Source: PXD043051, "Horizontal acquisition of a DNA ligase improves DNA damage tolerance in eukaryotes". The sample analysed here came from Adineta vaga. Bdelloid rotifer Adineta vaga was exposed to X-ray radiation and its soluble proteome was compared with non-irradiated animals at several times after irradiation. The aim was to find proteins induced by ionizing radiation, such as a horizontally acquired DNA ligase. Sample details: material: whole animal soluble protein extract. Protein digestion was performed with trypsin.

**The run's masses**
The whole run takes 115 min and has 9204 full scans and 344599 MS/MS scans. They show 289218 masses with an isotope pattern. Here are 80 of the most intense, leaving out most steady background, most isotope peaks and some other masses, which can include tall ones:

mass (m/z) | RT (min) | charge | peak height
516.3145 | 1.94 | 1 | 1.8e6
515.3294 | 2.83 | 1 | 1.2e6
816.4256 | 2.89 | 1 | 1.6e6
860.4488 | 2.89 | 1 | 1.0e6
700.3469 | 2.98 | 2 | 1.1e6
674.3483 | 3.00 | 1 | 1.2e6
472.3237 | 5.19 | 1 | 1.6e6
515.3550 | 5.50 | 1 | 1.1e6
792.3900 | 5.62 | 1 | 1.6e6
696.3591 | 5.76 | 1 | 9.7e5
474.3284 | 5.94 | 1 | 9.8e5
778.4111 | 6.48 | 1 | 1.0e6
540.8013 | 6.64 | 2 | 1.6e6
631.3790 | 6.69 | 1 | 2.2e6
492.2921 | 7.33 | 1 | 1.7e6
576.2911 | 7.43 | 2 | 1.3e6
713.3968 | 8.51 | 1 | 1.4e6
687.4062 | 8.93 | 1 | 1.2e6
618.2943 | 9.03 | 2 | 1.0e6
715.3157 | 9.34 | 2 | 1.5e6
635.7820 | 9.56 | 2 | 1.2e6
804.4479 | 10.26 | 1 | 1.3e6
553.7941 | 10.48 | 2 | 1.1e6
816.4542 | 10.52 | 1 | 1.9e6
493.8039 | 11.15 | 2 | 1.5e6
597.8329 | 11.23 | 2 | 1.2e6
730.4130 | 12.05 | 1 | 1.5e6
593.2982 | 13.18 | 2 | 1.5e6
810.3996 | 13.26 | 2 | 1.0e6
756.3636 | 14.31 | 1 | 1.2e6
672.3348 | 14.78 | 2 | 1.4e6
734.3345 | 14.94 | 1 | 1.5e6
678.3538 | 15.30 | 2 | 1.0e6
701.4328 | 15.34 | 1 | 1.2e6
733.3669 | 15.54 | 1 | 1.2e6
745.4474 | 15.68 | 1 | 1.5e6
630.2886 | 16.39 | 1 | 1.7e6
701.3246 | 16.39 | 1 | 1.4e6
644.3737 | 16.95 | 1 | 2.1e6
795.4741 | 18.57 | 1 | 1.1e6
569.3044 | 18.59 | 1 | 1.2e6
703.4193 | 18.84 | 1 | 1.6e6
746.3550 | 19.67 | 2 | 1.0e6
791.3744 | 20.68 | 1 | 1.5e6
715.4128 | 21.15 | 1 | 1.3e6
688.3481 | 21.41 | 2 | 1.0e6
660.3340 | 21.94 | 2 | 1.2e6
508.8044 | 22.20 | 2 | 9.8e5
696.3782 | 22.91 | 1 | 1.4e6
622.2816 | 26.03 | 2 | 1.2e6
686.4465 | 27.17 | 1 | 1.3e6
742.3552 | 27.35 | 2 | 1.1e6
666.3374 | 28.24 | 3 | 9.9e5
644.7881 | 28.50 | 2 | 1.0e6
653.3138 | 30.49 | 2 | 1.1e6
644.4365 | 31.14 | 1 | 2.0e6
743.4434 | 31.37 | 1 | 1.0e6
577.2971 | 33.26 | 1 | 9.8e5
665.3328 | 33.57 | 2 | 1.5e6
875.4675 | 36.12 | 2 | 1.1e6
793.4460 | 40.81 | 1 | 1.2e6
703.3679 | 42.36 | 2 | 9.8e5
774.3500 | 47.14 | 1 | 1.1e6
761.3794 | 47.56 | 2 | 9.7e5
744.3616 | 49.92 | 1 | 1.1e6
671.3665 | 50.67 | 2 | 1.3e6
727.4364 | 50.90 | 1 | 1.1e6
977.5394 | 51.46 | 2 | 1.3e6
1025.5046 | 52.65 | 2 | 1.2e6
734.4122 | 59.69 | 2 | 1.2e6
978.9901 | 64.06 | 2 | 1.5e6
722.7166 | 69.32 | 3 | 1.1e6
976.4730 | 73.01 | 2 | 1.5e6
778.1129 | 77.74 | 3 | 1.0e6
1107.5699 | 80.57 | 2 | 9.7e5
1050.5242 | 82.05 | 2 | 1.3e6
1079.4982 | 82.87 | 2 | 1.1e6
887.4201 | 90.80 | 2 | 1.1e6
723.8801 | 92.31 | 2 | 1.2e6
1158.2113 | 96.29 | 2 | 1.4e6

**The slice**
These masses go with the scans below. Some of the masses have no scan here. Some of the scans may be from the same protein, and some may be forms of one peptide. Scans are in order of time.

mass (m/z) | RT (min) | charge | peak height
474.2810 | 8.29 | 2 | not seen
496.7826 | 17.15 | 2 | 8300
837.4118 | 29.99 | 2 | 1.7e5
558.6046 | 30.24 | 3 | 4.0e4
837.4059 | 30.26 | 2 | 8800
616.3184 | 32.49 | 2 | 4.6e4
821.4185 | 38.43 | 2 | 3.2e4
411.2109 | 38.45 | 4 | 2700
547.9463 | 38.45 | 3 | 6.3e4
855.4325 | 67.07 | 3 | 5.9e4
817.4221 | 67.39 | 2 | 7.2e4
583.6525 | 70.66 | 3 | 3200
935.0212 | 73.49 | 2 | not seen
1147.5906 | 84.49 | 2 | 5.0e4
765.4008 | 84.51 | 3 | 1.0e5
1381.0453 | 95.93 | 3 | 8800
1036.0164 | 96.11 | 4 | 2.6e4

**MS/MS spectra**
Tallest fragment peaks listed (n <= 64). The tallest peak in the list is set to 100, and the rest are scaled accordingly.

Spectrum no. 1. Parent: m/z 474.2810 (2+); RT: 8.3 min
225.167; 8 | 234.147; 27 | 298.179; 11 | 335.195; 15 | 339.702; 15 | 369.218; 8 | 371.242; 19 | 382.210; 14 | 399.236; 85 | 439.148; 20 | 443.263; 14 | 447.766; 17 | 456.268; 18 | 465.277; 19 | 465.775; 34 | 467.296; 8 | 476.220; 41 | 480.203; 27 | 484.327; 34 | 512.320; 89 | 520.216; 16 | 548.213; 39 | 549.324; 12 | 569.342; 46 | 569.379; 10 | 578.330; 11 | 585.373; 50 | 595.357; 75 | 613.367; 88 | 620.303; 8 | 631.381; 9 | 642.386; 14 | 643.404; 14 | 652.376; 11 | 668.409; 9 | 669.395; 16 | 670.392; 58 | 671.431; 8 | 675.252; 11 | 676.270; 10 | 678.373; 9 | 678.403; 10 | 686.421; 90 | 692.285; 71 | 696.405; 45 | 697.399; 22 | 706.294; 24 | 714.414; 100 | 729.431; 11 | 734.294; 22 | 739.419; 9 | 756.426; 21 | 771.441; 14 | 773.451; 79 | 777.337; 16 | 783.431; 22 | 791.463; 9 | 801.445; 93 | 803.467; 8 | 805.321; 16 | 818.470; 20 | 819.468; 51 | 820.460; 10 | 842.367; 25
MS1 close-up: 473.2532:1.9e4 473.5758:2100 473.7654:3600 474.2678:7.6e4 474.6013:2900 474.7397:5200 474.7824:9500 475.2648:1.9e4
Best candidate: RLEITTSK (99%)
Protein: Coatomer subunit alpha (XAT740_LOCUS15964, A0A814KRY4, Adineta ricciae)
Peak identities:
714.414  b6
801.445  b7
686.421  a6
512.320  b4
613.367  b5
399.236  b3
773.451  y7-H2O
595.357  b5-H2O
585.373  a5
696.405  b6-H2O
465.775  precursor-NH3^2+
484.327  a4
234.147  y2
783.431  b7-H2O
697.399  b6-NH3
465.277  precursor-H2O^2+
371.242  a3
335.195  y3
382.210  b3-NH3
549.324  y5
298.179  b5-H2O^2+
678.373  y6
791.463  y7

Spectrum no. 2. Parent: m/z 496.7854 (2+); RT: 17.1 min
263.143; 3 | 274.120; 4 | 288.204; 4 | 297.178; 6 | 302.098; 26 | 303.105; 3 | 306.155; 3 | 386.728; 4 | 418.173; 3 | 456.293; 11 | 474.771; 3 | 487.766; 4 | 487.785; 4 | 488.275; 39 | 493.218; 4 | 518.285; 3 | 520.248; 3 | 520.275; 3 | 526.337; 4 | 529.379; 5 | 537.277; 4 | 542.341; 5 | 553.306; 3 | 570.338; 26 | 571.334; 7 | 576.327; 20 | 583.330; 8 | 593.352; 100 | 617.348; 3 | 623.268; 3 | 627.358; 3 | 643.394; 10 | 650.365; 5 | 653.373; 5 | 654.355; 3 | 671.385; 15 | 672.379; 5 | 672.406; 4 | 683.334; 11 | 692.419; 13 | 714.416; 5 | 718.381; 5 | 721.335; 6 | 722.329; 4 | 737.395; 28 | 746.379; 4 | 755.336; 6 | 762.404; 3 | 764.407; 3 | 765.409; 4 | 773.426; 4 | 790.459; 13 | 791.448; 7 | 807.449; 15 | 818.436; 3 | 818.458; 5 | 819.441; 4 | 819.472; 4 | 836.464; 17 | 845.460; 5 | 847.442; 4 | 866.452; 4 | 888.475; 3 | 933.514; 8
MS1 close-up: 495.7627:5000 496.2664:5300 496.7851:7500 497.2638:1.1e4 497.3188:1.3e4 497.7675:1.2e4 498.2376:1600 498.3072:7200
Best candidate: RVSINTFR (99%)
Protein: Coatomer subunit alpha (XAT740_LOCUS15964, A0A814KRY4, Adineta ricciae)
Peak identities:
488.275  precursor-NH3^2+
737.395  y6
570.338  b5
836.464  y7
671.385  b6
790.459  a7
456.293  b4
643.394  a6
650.365  y5
818.458  b7
653.373  b6-H2O
542.341  a5
487.785  precursor-H2O^2+
819.441  y7-NH3
537.277  y4
654.355  b6-NH3
553.306  b5-NH3
520.248  y4-NH3

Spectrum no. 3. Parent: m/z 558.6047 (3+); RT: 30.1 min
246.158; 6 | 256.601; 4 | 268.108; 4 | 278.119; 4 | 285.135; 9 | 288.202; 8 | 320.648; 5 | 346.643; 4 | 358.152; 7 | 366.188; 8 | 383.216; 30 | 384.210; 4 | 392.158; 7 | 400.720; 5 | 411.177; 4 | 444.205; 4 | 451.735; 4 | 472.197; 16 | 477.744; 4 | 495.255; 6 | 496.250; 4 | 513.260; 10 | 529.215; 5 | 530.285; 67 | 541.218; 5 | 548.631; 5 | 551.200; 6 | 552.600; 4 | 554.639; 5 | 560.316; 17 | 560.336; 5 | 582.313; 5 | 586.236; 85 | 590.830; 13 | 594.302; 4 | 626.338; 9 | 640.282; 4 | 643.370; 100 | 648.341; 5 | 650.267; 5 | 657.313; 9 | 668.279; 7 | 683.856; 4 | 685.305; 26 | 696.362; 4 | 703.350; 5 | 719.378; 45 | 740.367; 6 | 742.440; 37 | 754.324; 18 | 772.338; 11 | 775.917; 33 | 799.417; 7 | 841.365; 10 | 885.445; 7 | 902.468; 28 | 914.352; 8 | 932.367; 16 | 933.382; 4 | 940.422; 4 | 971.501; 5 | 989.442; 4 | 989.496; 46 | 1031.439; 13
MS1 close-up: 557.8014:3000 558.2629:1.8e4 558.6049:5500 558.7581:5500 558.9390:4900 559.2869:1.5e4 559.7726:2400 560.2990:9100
Best candidate: GHYNNVSC(cam)VIFHAR (99%)
Protein: Coatomer subunit alpha (XAT740_LOCUS15964, A0A814KRY4, Adineta ricciae)
Peak identities:
643.370  y5
586.236  b5
530.285  y4
989.496  y8
742.440  y6
383.216  y3
902.468  y7
685.305  b6
754.324  b7-H2O
472.197  b4
932.367  b8
1031.439  b9
772.338  b7
513.260  y4-NH3
657.313  a6
285.135  int. FH
626.338  y5-NH3
914.352  b8-H2O
366.188  y3-NH3
885.445  y7-NH3
392.158  int. YNN
668.279  b6-NH3
358.152  b3
495.255  y8^2+
740.367  y12^2+
246.158  y2
529.215  int. HYNN
971.501  y8-H2O
451.735  y7^2+
552.600  precursor-H2O^3+

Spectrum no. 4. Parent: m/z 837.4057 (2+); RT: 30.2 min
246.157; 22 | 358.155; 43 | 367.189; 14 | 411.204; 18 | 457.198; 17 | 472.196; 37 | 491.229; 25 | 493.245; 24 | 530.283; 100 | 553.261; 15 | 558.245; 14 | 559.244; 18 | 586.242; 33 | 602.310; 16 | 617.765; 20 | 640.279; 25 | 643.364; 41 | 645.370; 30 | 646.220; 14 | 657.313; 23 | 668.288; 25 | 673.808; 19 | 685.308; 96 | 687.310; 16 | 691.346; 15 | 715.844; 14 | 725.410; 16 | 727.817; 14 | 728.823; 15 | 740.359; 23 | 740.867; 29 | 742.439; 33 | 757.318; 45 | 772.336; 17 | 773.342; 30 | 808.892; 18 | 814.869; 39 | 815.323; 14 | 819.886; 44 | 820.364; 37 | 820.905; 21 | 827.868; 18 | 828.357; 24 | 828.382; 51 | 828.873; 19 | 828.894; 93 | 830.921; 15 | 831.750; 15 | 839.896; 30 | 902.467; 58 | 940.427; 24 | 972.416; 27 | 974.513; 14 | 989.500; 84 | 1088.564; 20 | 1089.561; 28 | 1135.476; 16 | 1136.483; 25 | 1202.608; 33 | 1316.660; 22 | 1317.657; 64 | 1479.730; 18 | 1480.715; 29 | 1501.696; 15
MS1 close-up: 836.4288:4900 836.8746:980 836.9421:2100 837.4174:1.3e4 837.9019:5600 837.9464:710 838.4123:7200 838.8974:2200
Same neutral mass as scan 3, at another charge and at about the same time. Recurring here: that scan's b7, y2, y4, y5, y6, y7, y8 and y12^2+.
Best candidate: GHYNNVSC(cam)VIFHAR (99%)
Protein: Coatomer subunit alpha (XAT740_LOCUS15964, A0A814KRY4, Adineta ricciae)
Peak identities:
530.283  y4
685.308  b6
828.894  precursor-NH3^2+
989.500  y8
902.467  y7
828.382  precursor-H2O^2+
358.155  b3
643.364  y5
472.196  b4
742.439  y6
1202.608  y10
586.242  b5
740.867  y12^2+ 13C
491.229  int. YNNV
668.288  b6-NH3
657.313  a6
740.359  y12^2+
1316.660  y11
246.157  y2
1088.564  y9
808.892  y13^2+
1479.730  y12
772.336  b7
725.410  y6-NH3
558.245  a5

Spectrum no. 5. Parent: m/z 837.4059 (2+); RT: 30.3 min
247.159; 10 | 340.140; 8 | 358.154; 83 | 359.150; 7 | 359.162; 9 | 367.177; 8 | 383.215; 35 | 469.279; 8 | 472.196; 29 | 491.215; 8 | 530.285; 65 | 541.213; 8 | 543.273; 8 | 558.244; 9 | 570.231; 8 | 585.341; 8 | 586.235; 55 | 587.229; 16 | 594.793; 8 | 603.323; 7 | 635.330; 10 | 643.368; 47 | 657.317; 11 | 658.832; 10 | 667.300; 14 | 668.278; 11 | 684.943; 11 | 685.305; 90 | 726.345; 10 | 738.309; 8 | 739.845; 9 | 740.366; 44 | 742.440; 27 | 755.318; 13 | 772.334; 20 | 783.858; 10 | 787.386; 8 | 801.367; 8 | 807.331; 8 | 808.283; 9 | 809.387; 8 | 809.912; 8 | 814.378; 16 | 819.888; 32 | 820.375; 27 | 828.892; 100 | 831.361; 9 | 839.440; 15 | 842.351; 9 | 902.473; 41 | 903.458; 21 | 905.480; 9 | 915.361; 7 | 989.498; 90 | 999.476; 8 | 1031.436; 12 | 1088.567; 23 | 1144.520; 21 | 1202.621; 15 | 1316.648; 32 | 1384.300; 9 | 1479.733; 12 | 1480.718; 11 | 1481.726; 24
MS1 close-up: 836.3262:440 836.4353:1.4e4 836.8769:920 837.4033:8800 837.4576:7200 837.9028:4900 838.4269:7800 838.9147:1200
The same precursor as scan 4 and at about the same time. Shared peaks include scan 4's y6, y7, y8, y9, y10, y11, y12 and y12^2+.
Best candidate: GHYNNVSC(cam)VIFHAR (99%)
Protein: Coatomer subunit alpha (XAT740_LOCUS15964, A0A814KRY4, Adineta ricciae)
Peak identities:
828.892  precursor-NH3^2+
685.305  b6
989.498  y8
358.154  b3
530.285  y4
586.235  b5
643.368  y5
740.366  y12^2+
902.473  y7
383.215  y3
1316.648  y11
472.196  b4
742.440  y6
1088.567  y9
1144.520  b10
772.334  b7
1202.621  y10
667.300  b6-H2O
755.318  b7-NH3
1031.436  b9
1479.733  y12
668.278  b6-NH3
658.832  y11^2+
558.244  a5
340.140  b3-H2O

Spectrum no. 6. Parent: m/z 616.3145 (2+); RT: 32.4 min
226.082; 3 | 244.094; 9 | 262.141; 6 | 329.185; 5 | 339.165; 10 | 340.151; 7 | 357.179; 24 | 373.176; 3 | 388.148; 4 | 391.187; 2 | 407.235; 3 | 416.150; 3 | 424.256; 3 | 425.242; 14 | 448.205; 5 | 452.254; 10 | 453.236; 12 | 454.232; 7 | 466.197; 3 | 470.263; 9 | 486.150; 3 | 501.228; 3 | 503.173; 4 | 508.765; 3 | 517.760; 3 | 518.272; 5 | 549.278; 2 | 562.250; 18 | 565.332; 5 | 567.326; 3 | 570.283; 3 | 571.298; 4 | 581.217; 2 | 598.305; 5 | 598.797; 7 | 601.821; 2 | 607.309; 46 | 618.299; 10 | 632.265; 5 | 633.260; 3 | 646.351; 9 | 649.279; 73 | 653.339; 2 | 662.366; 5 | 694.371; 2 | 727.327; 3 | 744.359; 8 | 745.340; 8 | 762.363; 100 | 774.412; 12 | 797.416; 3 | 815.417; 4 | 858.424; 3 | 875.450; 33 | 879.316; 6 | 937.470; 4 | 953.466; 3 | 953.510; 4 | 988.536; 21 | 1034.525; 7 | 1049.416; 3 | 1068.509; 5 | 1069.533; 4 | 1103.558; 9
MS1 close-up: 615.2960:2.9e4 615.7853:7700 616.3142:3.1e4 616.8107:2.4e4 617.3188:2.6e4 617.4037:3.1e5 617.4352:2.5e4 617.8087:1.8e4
Best candidate: QDLILSNGEDK (99%)
Protein: Coatomer subunit alpha (XAT740_LOCUS15964, A0A814KRY4, Adineta ricciae)
Peak identities:
762.363  y7
649.279  y6
607.309  precursor-H2O^2+
875.450  y8
357.179  b3
988.536  y9
562.250  y5
453.236  b4-NH3
452.254  b4-H2O
339.165  b3-H2O
470.263  b4
244.094  b2
1103.558  y10
744.359  y7-H2O
745.340  y7-NH3
340.151  b3-NH3
262.141  y2
329.185  a3
565.332  b5-H2O
448.205  y4
388.148  int. SNGE
858.424  y8-NH3
953.466  b9-NH3
373.176  y3-H2O
226.082  b2-H2O
391.187  y3

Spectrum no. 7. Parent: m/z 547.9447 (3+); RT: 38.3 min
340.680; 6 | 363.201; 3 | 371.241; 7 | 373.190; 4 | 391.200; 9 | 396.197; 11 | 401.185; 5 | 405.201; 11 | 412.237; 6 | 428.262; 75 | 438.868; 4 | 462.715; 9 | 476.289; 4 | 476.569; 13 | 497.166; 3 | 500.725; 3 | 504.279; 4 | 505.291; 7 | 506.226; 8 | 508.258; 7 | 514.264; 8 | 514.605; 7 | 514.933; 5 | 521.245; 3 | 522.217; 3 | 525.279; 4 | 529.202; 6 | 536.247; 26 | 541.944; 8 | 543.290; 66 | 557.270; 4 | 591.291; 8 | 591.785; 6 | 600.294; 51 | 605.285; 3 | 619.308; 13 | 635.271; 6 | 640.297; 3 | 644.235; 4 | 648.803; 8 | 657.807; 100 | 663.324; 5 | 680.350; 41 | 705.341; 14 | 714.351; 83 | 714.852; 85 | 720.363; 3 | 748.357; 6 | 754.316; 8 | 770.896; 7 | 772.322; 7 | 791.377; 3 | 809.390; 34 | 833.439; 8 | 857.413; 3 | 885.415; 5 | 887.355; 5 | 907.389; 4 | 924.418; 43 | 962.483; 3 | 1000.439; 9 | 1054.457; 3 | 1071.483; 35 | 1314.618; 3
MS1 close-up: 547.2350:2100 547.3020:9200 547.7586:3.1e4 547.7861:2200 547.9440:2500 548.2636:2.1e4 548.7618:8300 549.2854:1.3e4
Best candidate: TLIDKFDEHDGPVR (99%)
Protein: Coatomer subunit alpha (XAT740_LOCUS15964, A0A814KRY4, Adineta ricciae)
Peak identities:
657.807  y11^2+
714.852  y12^2+ 13C
714.351  y12^2+
428.262  y4
543.290  y5
600.294  y10^2+
924.418  y8
680.350  y6
1071.483  y9
809.390  y7
536.247  y9^2+
705.341  y12-H2O^2+
476.569  y12^3+
396.197  y7-H2O^2+
405.201  y7^2+
391.200  int. DKF
462.715  y8^2+
514.264  y13^3+
506.226  int. DKFD
833.439  b7
541.944  precursor-H2O^3+
648.803  y11-H2O^2+
591.291  y10-H2O^2+
371.241  y3
770.896  y13^2+
591.785  y10-NH3^2+
340.680  y6^2+
529.202  int. FDEH
663.324  y6-NH3
907.389  y8-NH3
525.279  y5-H2O
504.279  int. IDKF
962.483  b8
791.377  y7-H2O
1314.618  y11
1054.457  y9-NH3
497.166  int. DEHD

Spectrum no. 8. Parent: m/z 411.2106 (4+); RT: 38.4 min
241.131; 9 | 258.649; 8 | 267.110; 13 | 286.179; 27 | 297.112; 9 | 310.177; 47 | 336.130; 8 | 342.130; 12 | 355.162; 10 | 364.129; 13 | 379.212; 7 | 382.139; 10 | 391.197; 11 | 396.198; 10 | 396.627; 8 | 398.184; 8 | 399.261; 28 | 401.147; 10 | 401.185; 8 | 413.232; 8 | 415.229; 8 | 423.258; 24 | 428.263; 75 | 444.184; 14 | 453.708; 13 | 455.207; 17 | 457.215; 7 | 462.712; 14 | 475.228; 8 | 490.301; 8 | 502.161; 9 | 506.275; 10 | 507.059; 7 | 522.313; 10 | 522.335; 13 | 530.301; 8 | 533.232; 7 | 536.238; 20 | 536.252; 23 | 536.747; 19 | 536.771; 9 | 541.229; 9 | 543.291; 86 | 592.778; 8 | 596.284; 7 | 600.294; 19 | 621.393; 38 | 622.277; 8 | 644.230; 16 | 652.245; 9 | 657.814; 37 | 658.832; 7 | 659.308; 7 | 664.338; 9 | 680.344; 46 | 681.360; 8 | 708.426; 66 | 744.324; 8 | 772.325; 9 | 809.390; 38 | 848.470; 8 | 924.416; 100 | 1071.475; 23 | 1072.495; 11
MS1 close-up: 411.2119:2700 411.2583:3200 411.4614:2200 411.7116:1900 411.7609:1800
Same neutral mass as scan 7, at another charge and at about the same time. Recurring here: scan 7's y6, y7, y8, y8^2+, y9, y9^2+, y10^2+ and y11^2+.
Best candidate: TLIDKFDEHDGPVR (99%)
Protein: Coatomer subunit alpha (XAT740_LOCUS15964, A0A814KRY4, Adineta ricciae)
Peak identities:
924.416  y8
543.291  y5
428.263  y4
680.344  y6
809.390  y7
657.814  y11^2+
286.179  b5^2+
1071.475  y9
536.252  y9^2+
600.294  y10^2+
462.712  y8^2+
267.110  int. EH
453.708  y8-H2O^2+
391.197  int. DKF
382.139  int. DEH
396.198  y7-H2O^2+

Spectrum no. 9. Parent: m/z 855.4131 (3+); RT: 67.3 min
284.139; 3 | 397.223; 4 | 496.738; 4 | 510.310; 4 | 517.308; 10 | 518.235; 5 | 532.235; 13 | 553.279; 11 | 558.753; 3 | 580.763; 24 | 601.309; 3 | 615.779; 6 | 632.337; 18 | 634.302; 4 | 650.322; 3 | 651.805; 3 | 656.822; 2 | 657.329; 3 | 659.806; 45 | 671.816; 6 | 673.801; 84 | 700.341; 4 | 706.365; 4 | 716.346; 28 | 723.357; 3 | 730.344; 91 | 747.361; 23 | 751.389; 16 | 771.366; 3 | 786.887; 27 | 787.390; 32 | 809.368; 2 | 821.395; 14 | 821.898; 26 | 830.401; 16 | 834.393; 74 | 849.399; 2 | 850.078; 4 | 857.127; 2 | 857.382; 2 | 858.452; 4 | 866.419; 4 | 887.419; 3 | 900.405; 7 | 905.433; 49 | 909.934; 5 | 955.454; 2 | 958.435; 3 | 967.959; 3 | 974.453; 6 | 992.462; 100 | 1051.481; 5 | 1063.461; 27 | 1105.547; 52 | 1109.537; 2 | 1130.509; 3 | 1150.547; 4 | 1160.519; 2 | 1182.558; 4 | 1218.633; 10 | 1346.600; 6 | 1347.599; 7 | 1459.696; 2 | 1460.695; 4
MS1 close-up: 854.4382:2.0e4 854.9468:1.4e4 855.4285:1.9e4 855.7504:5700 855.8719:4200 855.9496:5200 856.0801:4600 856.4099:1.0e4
Best candidate: TTFFHHEYPWIISASDDQTIR (99%)
Protein: Coatomer subunit alpha (XAT740_LOCUS15964, A0A814KRY4, Adineta ricciae)
Peak identities:
992.462  y9
730.344  b11^2+
673.801  b10^2+
834.393  y7
1105.547  y10
905.433  y8
787.390  b12^2+ 13C
1063.461  b8
786.887  b12^2+
821.898  b13-H2O^2+ 13C
580.763  b9^2+
747.361  y6
632.337  y5
830.401  b13^2+
751.389  y13^2+
821.395  b13-H2O^2+
532.235  b8^2+
553.279  y10^2+
517.308  y4
1218.633  y11
900.405  b7
1347.599  b10 13C
1346.600  b10
974.453  y9-H2O
510.310  int. PWII
1460.695  b11 13C
496.738  y9^2+
397.223  int. PWI
634.302  b5
284.139  int. PW
1130.509  b19-NH3^2+
887.419  y8-H2O
771.366  b6
601.309  y11-NH3^2+
849.399  precursor-H2O^3+
1459.696  b11
1160.519  b9

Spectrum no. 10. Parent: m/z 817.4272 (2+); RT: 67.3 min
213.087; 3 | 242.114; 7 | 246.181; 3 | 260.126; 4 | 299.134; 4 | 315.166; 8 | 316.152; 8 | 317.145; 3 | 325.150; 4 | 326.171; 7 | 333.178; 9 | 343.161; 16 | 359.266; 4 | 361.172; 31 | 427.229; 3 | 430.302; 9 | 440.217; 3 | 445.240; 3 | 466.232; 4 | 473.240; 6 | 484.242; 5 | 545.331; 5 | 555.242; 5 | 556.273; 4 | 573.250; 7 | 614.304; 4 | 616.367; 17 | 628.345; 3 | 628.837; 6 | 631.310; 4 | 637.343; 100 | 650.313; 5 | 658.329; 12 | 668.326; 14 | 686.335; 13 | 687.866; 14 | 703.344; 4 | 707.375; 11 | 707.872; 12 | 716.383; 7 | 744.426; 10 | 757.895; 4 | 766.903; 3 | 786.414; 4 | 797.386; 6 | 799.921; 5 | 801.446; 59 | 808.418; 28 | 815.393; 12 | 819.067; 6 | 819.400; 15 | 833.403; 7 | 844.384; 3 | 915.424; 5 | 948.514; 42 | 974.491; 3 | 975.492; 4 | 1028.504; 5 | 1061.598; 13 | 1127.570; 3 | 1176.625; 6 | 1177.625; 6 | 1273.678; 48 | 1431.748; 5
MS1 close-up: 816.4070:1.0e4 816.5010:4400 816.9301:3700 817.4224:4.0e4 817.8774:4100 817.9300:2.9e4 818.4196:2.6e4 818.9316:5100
Best candidate: TTGTPDLFGQADAIVK (99%)
Protein: Coatomer subunit alpha (XAT740_LOCUS15964, A0A814KRY4, Adineta ricciae)
Peak identities:
637.343  y12^2+
801.446  y8
1273.678  y12
948.514  y9
361.172  b4
808.418  precursor-H2O^2+
616.367  y6
343.161  b4-H2O
687.866  y13^2+
668.326  b7-H2O
686.335  b7
1061.598  y10
815.393  b8-H2O
707.872  y14-H2O^2+ 13C
707.375  y14-H2O^2+
744.426  y7
430.302  y4
333.178  a4
833.403  b8
716.383  y14^2+
242.114  b3-H2O
573.250  b6
326.171  int. PDL
1177.625  y11 13C
473.240  int. PDLF
1176.625  y11
555.242  b6-H2O
545.331  y5
1431.748  y14
757.895  y15-H2O^2+
260.126  b3
359.266  y3
440.217  b5-H2O
766.903  y15^2+
213.087  int. PD
246.181  y2

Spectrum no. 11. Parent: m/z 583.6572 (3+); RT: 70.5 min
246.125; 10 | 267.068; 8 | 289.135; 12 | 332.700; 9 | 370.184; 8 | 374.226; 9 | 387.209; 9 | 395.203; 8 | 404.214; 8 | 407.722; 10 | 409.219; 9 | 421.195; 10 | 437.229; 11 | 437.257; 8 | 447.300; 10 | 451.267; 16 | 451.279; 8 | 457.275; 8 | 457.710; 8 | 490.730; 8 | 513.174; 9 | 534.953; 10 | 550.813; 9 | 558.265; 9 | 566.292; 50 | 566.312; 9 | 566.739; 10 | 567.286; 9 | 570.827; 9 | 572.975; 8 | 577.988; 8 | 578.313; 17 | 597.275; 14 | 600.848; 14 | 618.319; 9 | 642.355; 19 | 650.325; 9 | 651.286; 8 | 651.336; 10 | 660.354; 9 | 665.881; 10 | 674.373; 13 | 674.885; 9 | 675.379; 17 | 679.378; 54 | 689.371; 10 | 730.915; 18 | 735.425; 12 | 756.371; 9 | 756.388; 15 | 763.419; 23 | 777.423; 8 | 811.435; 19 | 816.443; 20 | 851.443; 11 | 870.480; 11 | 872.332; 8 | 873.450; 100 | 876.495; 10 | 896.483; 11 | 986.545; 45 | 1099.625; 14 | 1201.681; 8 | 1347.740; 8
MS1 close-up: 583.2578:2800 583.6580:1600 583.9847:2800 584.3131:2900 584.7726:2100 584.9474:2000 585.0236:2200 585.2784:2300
Best candidate: KC(cam)LFTLLGHLDYIR (99%)
Protein: Coatomer subunit alpha (XAT740_LOCUS15964, A0A814KRY4, Adineta ricciae)
Peak identities:
873.450  y7
679.378  y5
566.292  y4
986.545  y8
763.419  b6
816.443  y6
730.915  y12^2+
451.267  y3
600.848  y10^2+
1099.625  y9
674.373  y11^2+
735.425  a6
289.135  b2
437.229  y7^2+
876.495  b7
650.325  b5
374.226  a3
1347.740  y11
577.988  precursor-NH3^3+

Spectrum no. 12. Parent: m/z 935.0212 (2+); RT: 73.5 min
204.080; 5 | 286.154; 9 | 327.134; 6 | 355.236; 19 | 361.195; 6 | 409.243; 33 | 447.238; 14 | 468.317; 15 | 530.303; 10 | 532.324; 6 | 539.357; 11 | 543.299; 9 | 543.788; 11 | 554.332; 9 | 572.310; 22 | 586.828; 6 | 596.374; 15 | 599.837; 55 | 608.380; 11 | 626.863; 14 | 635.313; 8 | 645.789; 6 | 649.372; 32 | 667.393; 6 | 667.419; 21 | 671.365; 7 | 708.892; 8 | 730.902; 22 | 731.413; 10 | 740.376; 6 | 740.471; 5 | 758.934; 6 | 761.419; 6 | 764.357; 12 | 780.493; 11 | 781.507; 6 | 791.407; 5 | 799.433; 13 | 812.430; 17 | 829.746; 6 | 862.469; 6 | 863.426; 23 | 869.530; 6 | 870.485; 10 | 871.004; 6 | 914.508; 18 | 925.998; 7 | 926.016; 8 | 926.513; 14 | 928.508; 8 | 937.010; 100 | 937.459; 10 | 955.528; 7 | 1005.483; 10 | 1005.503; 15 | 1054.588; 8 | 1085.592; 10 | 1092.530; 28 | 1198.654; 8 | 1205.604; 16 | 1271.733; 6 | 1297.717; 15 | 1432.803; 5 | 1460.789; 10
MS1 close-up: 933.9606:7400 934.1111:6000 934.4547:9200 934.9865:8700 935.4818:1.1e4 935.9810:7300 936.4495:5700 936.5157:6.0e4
Best candidate: ERPVYAVVGNLVYYVK (99%)
Protein: Coatomer subunit alpha (XAT740_LOCUS15964, A0A814KRY4, Adineta ricciae)
Peak identities:
599.837  b11^2+
409.243  y3
649.372  b12^2+
572.310  y4
730.902  b13^2+
914.508  b8
812.430  b14^2+
1297.717  b12
926.513  precursor-NH3^2+
1460.789  b13
1085.592  b10
870.485  y15^2+
286.154  b2
543.299  b10^2+
926.016  precursor-H2O^2+
1054.588  y9
1198.654  b11
671.365  y5
955.528  y8
1432.803  a13

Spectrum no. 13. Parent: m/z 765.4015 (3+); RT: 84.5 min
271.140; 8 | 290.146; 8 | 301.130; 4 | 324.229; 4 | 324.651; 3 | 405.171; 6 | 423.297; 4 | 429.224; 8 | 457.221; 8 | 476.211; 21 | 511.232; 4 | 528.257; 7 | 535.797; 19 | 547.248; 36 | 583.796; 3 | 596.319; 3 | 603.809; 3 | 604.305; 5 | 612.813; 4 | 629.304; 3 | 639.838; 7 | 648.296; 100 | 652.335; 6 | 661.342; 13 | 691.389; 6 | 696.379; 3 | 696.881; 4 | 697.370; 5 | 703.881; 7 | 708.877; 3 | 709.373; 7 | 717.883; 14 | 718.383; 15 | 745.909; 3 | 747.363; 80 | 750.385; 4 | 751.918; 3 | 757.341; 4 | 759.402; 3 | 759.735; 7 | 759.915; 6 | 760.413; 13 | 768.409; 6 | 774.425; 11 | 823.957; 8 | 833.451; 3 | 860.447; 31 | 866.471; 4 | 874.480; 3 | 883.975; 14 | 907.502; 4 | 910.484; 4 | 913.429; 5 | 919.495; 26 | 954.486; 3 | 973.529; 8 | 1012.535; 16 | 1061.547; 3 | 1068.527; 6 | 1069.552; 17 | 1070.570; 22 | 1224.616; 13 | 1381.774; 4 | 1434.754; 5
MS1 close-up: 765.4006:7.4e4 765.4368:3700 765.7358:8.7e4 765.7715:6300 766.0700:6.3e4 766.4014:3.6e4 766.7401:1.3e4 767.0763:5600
Best candidate: GVNWATFHPTLPLIVTAADDR (99%)
Protein: Coatomer subunit alpha (XAT740_LOCUS15964, A0A814KRY4, Adineta ricciae)
Peak identities:
648.296  y6
747.363  y7
547.248  y5
860.447  y8
919.495  y17^2+
476.211  y4
535.797  y10^2+
1069.552  y19^2+
1012.535  y18^2+
718.383  b13^2+ 13C
717.883  b13^2+
883.975  y16^2+
1224.616  b11
661.342  b12^2+
774.425  b14^2+
429.224  a4
823.957  b15^2+
271.140  b3
457.221  b4
290.146  y2
973.529  y9
759.735  precursor-NH3^3+
528.257  b5
709.373  b13-NH3^2+
405.171  y3
691.389  y13^2+
759.915  y14^2+
652.335  b12-H2O^2+
913.429  b8
1434.754  b13
604.305  b11-NH3^2+
324.229  int. LPL
612.813  b11^2+
511.232  b5-NH3
910.484  y17-H2O^2+
301.130  int. NW
423.297  int. PLIV
1381.774  y13
324.651  y6^2+
833.451  y15^2+
759.402  precursor-H2O^3+
874.480  b16^2+
708.877  b13-H2O^2+
603.809  b11-H2O^2+
629.304  b6

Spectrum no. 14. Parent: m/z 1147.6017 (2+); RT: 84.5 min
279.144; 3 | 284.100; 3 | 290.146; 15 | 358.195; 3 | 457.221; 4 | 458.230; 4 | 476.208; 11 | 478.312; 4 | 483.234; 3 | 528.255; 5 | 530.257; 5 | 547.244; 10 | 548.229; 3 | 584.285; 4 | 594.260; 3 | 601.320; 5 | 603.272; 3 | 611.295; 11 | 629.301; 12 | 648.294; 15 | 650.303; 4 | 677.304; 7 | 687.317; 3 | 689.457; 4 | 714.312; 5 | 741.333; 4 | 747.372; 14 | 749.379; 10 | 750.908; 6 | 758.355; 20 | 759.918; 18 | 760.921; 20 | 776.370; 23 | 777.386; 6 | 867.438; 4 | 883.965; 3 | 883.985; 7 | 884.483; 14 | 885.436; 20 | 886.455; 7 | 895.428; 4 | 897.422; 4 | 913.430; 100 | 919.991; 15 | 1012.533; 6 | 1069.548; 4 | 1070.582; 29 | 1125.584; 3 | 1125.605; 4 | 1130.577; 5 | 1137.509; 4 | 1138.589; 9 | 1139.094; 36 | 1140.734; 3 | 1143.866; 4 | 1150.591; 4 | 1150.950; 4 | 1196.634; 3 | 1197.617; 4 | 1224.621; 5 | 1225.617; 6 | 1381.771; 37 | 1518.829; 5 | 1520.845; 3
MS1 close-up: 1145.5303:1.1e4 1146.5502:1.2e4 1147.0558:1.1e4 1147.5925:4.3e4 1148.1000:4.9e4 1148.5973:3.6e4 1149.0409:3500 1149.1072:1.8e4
The same neutral mass as scan 13, in a different charge state and at about the same time. The peaks in common include scan 13's y5, y6, y7, y13, y14^2+, y16^2+, y18^2+ and y19^2+.
Best candidate: GVNWATFHPTLPLIVTAADDR (99%)
Protein: Coatomer subunit alpha (XAT740_LOCUS15964, A0A814KRY4, Adineta ricciae)
Peak identities:
913.430  b8
1381.771  y13
1139.094  precursor-NH3^2+
1070.582  y10
776.370  b7
758.355  b7-H2O
885.436  a8
759.918  y14^2+
290.146  y2
648.294  y6
884.483  y16^2+ 13C
747.372  y7
629.301  b6
611.295  b6-H2O
476.208  y4
547.244  y5
1138.589  precursor-H2O^2+
883.985  y16^2+
750.908  y14-H2O^2+
1225.617  b11 13C
1012.533  y18^2+
1224.621  b11
1518.829  y14
528.255  b5
1069.548  y19^2+
895.428  b8-H2O
457.221  b4
483.234  int. TFHP

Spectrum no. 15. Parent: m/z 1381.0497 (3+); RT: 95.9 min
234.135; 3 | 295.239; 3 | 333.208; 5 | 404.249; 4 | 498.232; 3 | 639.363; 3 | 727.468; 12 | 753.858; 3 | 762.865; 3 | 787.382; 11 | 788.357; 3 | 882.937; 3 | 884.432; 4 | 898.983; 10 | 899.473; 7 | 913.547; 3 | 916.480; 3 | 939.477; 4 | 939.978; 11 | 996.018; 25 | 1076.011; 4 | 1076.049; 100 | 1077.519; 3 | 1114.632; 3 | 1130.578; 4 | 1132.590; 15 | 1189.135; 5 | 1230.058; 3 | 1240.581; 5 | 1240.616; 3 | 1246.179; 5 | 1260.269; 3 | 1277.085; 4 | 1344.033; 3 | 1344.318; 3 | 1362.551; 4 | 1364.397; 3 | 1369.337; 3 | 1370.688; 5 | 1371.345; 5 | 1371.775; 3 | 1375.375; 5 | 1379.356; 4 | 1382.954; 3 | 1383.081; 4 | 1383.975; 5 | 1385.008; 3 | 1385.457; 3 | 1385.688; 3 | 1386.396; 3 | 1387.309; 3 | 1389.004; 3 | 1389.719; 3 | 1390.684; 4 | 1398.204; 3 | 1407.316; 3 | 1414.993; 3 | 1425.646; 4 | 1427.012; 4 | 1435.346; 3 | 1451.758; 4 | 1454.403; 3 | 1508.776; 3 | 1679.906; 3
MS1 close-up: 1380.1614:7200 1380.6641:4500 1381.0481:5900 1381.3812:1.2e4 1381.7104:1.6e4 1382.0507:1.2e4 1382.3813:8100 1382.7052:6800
Best candidate: ESLDDKVPE(me)VNPNAELILPPC(cam)PISQQESNWPLLAVSK (30%); else ESLDDKVPEVNPNAE(me)LILPPC(cam)PISQQESNWPLLAVSK (5%)
The peaks do not settle the modification site.
Protein: a variant or close relative of Coatomer subunit alpha (XAT740_LOCUS15964, A0A814KRY4, Adineta ricciae), if the peptide is right
Peak identities (first sequence):
1076.049  y19^2+
996.018  b18^2+
1132.590  y20^2+
727.468  y7
787.382  b7
898.983  y16^2+
1189.135  y21^2+
333.208  y3
1375.375  precursor-NH3^3+
884.432  b8
404.249  y4
939.477  b17^2+
1385.688  b25^2+
913.547  y8
882.937  b16^2+
1240.616  b11
1114.632  y10

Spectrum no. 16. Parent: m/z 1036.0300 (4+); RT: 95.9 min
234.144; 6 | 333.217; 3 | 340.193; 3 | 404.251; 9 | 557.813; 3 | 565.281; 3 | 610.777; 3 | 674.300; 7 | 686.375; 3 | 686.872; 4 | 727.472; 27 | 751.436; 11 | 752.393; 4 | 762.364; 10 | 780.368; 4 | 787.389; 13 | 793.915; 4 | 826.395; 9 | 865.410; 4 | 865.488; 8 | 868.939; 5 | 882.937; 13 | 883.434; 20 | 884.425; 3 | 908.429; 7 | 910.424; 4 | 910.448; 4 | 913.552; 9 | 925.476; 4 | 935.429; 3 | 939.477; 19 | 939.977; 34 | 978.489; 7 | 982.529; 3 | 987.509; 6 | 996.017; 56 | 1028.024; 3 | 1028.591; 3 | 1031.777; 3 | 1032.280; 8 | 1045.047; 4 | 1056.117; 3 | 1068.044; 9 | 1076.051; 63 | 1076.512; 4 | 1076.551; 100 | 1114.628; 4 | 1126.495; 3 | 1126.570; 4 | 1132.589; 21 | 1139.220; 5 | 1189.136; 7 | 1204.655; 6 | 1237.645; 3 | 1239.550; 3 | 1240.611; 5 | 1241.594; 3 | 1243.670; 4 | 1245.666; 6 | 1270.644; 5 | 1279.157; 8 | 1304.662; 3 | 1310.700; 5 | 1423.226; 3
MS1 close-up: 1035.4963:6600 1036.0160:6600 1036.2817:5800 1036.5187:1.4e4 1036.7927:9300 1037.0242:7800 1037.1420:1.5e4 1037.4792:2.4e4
Best candidate: ESLDDKVPE(me)VNPNAELILPPC(cam)PISQQESNWPLLAVSK (35%)
Protein: a variant or close relative of Coatomer subunit alpha (XAT740_LOCUS15964, A0A814KRY4, Adineta ricciae), if the peptide is right
Peak identities:
1076.551  y19^2+ 13C
1076.051  y19^2+
996.017  b18^2+
939.977  b17^2+ 13C
727.472  y7
1132.589  y20^2+
883.434  b16^2+ 13C
939.477  b17^2+
787.389  b7
882.937  b16^2+
913.552  y8
826.395  b15^2+
404.251  y4
1189.136  y21^2+
234.144  y2
987.509  b18-NH3^2+
1245.666  y22^2+
1240.611  b11
1126.570  b10
1243.670  y11
1114.628  y10
686.872  y12^2+ 13C
793.915  y14^2+
884.425  b8
557.813  y10^2+
333.217  y3
686.375  y12^2+
1031.777  precursor-NH3^4+
565.281  int. PPC(cam)PI

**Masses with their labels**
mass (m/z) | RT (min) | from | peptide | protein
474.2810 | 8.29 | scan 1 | RLEITTSK | Coatomer subunit alpha (A0A814KRY4)
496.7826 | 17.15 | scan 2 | RVSINTFR | Coatomer subunit alpha (A0A814KRY4)
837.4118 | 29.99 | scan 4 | GHYNNVSC(cam)VIFHAR | Coatomer subunit alpha (A0A814KRY4)
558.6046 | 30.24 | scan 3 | GHYNNVSC(cam)VIFHAR | Coatomer subunit alpha (A0A814KRY4)
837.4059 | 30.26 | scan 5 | GHYNNVSC(cam)VIFHAR | Coatomer subunit alpha (A0A814KRY4)
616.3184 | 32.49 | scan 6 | QDLILSNGEDK | Coatomer subunit alpha (A0A814KRY4)
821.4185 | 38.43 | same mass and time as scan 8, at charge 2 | TLIDKFDEHDGPVR | Coatomer subunit alpha (A0A814KRY4)
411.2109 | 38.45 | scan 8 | TLIDKFDEHDGPVR | Coatomer subunit alpha (A0A814KRY4)
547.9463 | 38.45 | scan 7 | TLIDKFDEHDGPVR | Coatomer subunit alpha (A0A814KRY4)
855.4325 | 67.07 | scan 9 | TTFFHHEYPWIISASDDQTIR | Coatomer subunit alpha (A0A814KRY4)
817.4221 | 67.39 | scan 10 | TTGTPDLFGQADAIVK | Coatomer subunit alpha (A0A814KRY4)
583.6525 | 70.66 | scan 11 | KC(cam)LFTLLGHLDYIR | Coatomer subunit alpha (A0A814KRY4)
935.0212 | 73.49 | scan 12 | ERPVYAVVGNLVYYVK | Coatomer subunit alpha (A0A814KRY4)
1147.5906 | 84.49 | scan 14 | GVNWATFHPTLPLIVTAADDR | Coatomer subunit alpha (A0A814KRY4)
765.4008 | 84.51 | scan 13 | GVNWATFHPTLPLIVTAADDR | Coatomer subunit alpha (A0A814KRY4)
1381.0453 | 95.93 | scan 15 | ESLDDKVPE(me)VNPNAELILPPC(cam)PISQQESNWPLLAVSK (only a guess) | a variant or close relative of Coatomer subunit alpha (A0A814KRY4), if the peptide is right
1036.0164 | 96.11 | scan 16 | ESLDDKVPE(me)VNPNAELILPPC(cam)PISQQESNWPLLAVSK (only a guess) | a variant or close relative of Coatomer subunit alpha (A0A814KRY4), if the peptide is right

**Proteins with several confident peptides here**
- Scans 1, 2, 3, 4, 5, 6, 7, 8, 9, 10, 11, 12, 13 and 14: 10 peptides of Coatomer subunit alpha (XAT740_LOCUS15964, A0A814KRY4, Adineta ricciae). These scans cover residues 42-55, 84-118, 186-201, 210-230, 250-274, 284-291, 325-340 and 346-353 of its 1199 residues. Scans 15 and 16 may belong here too.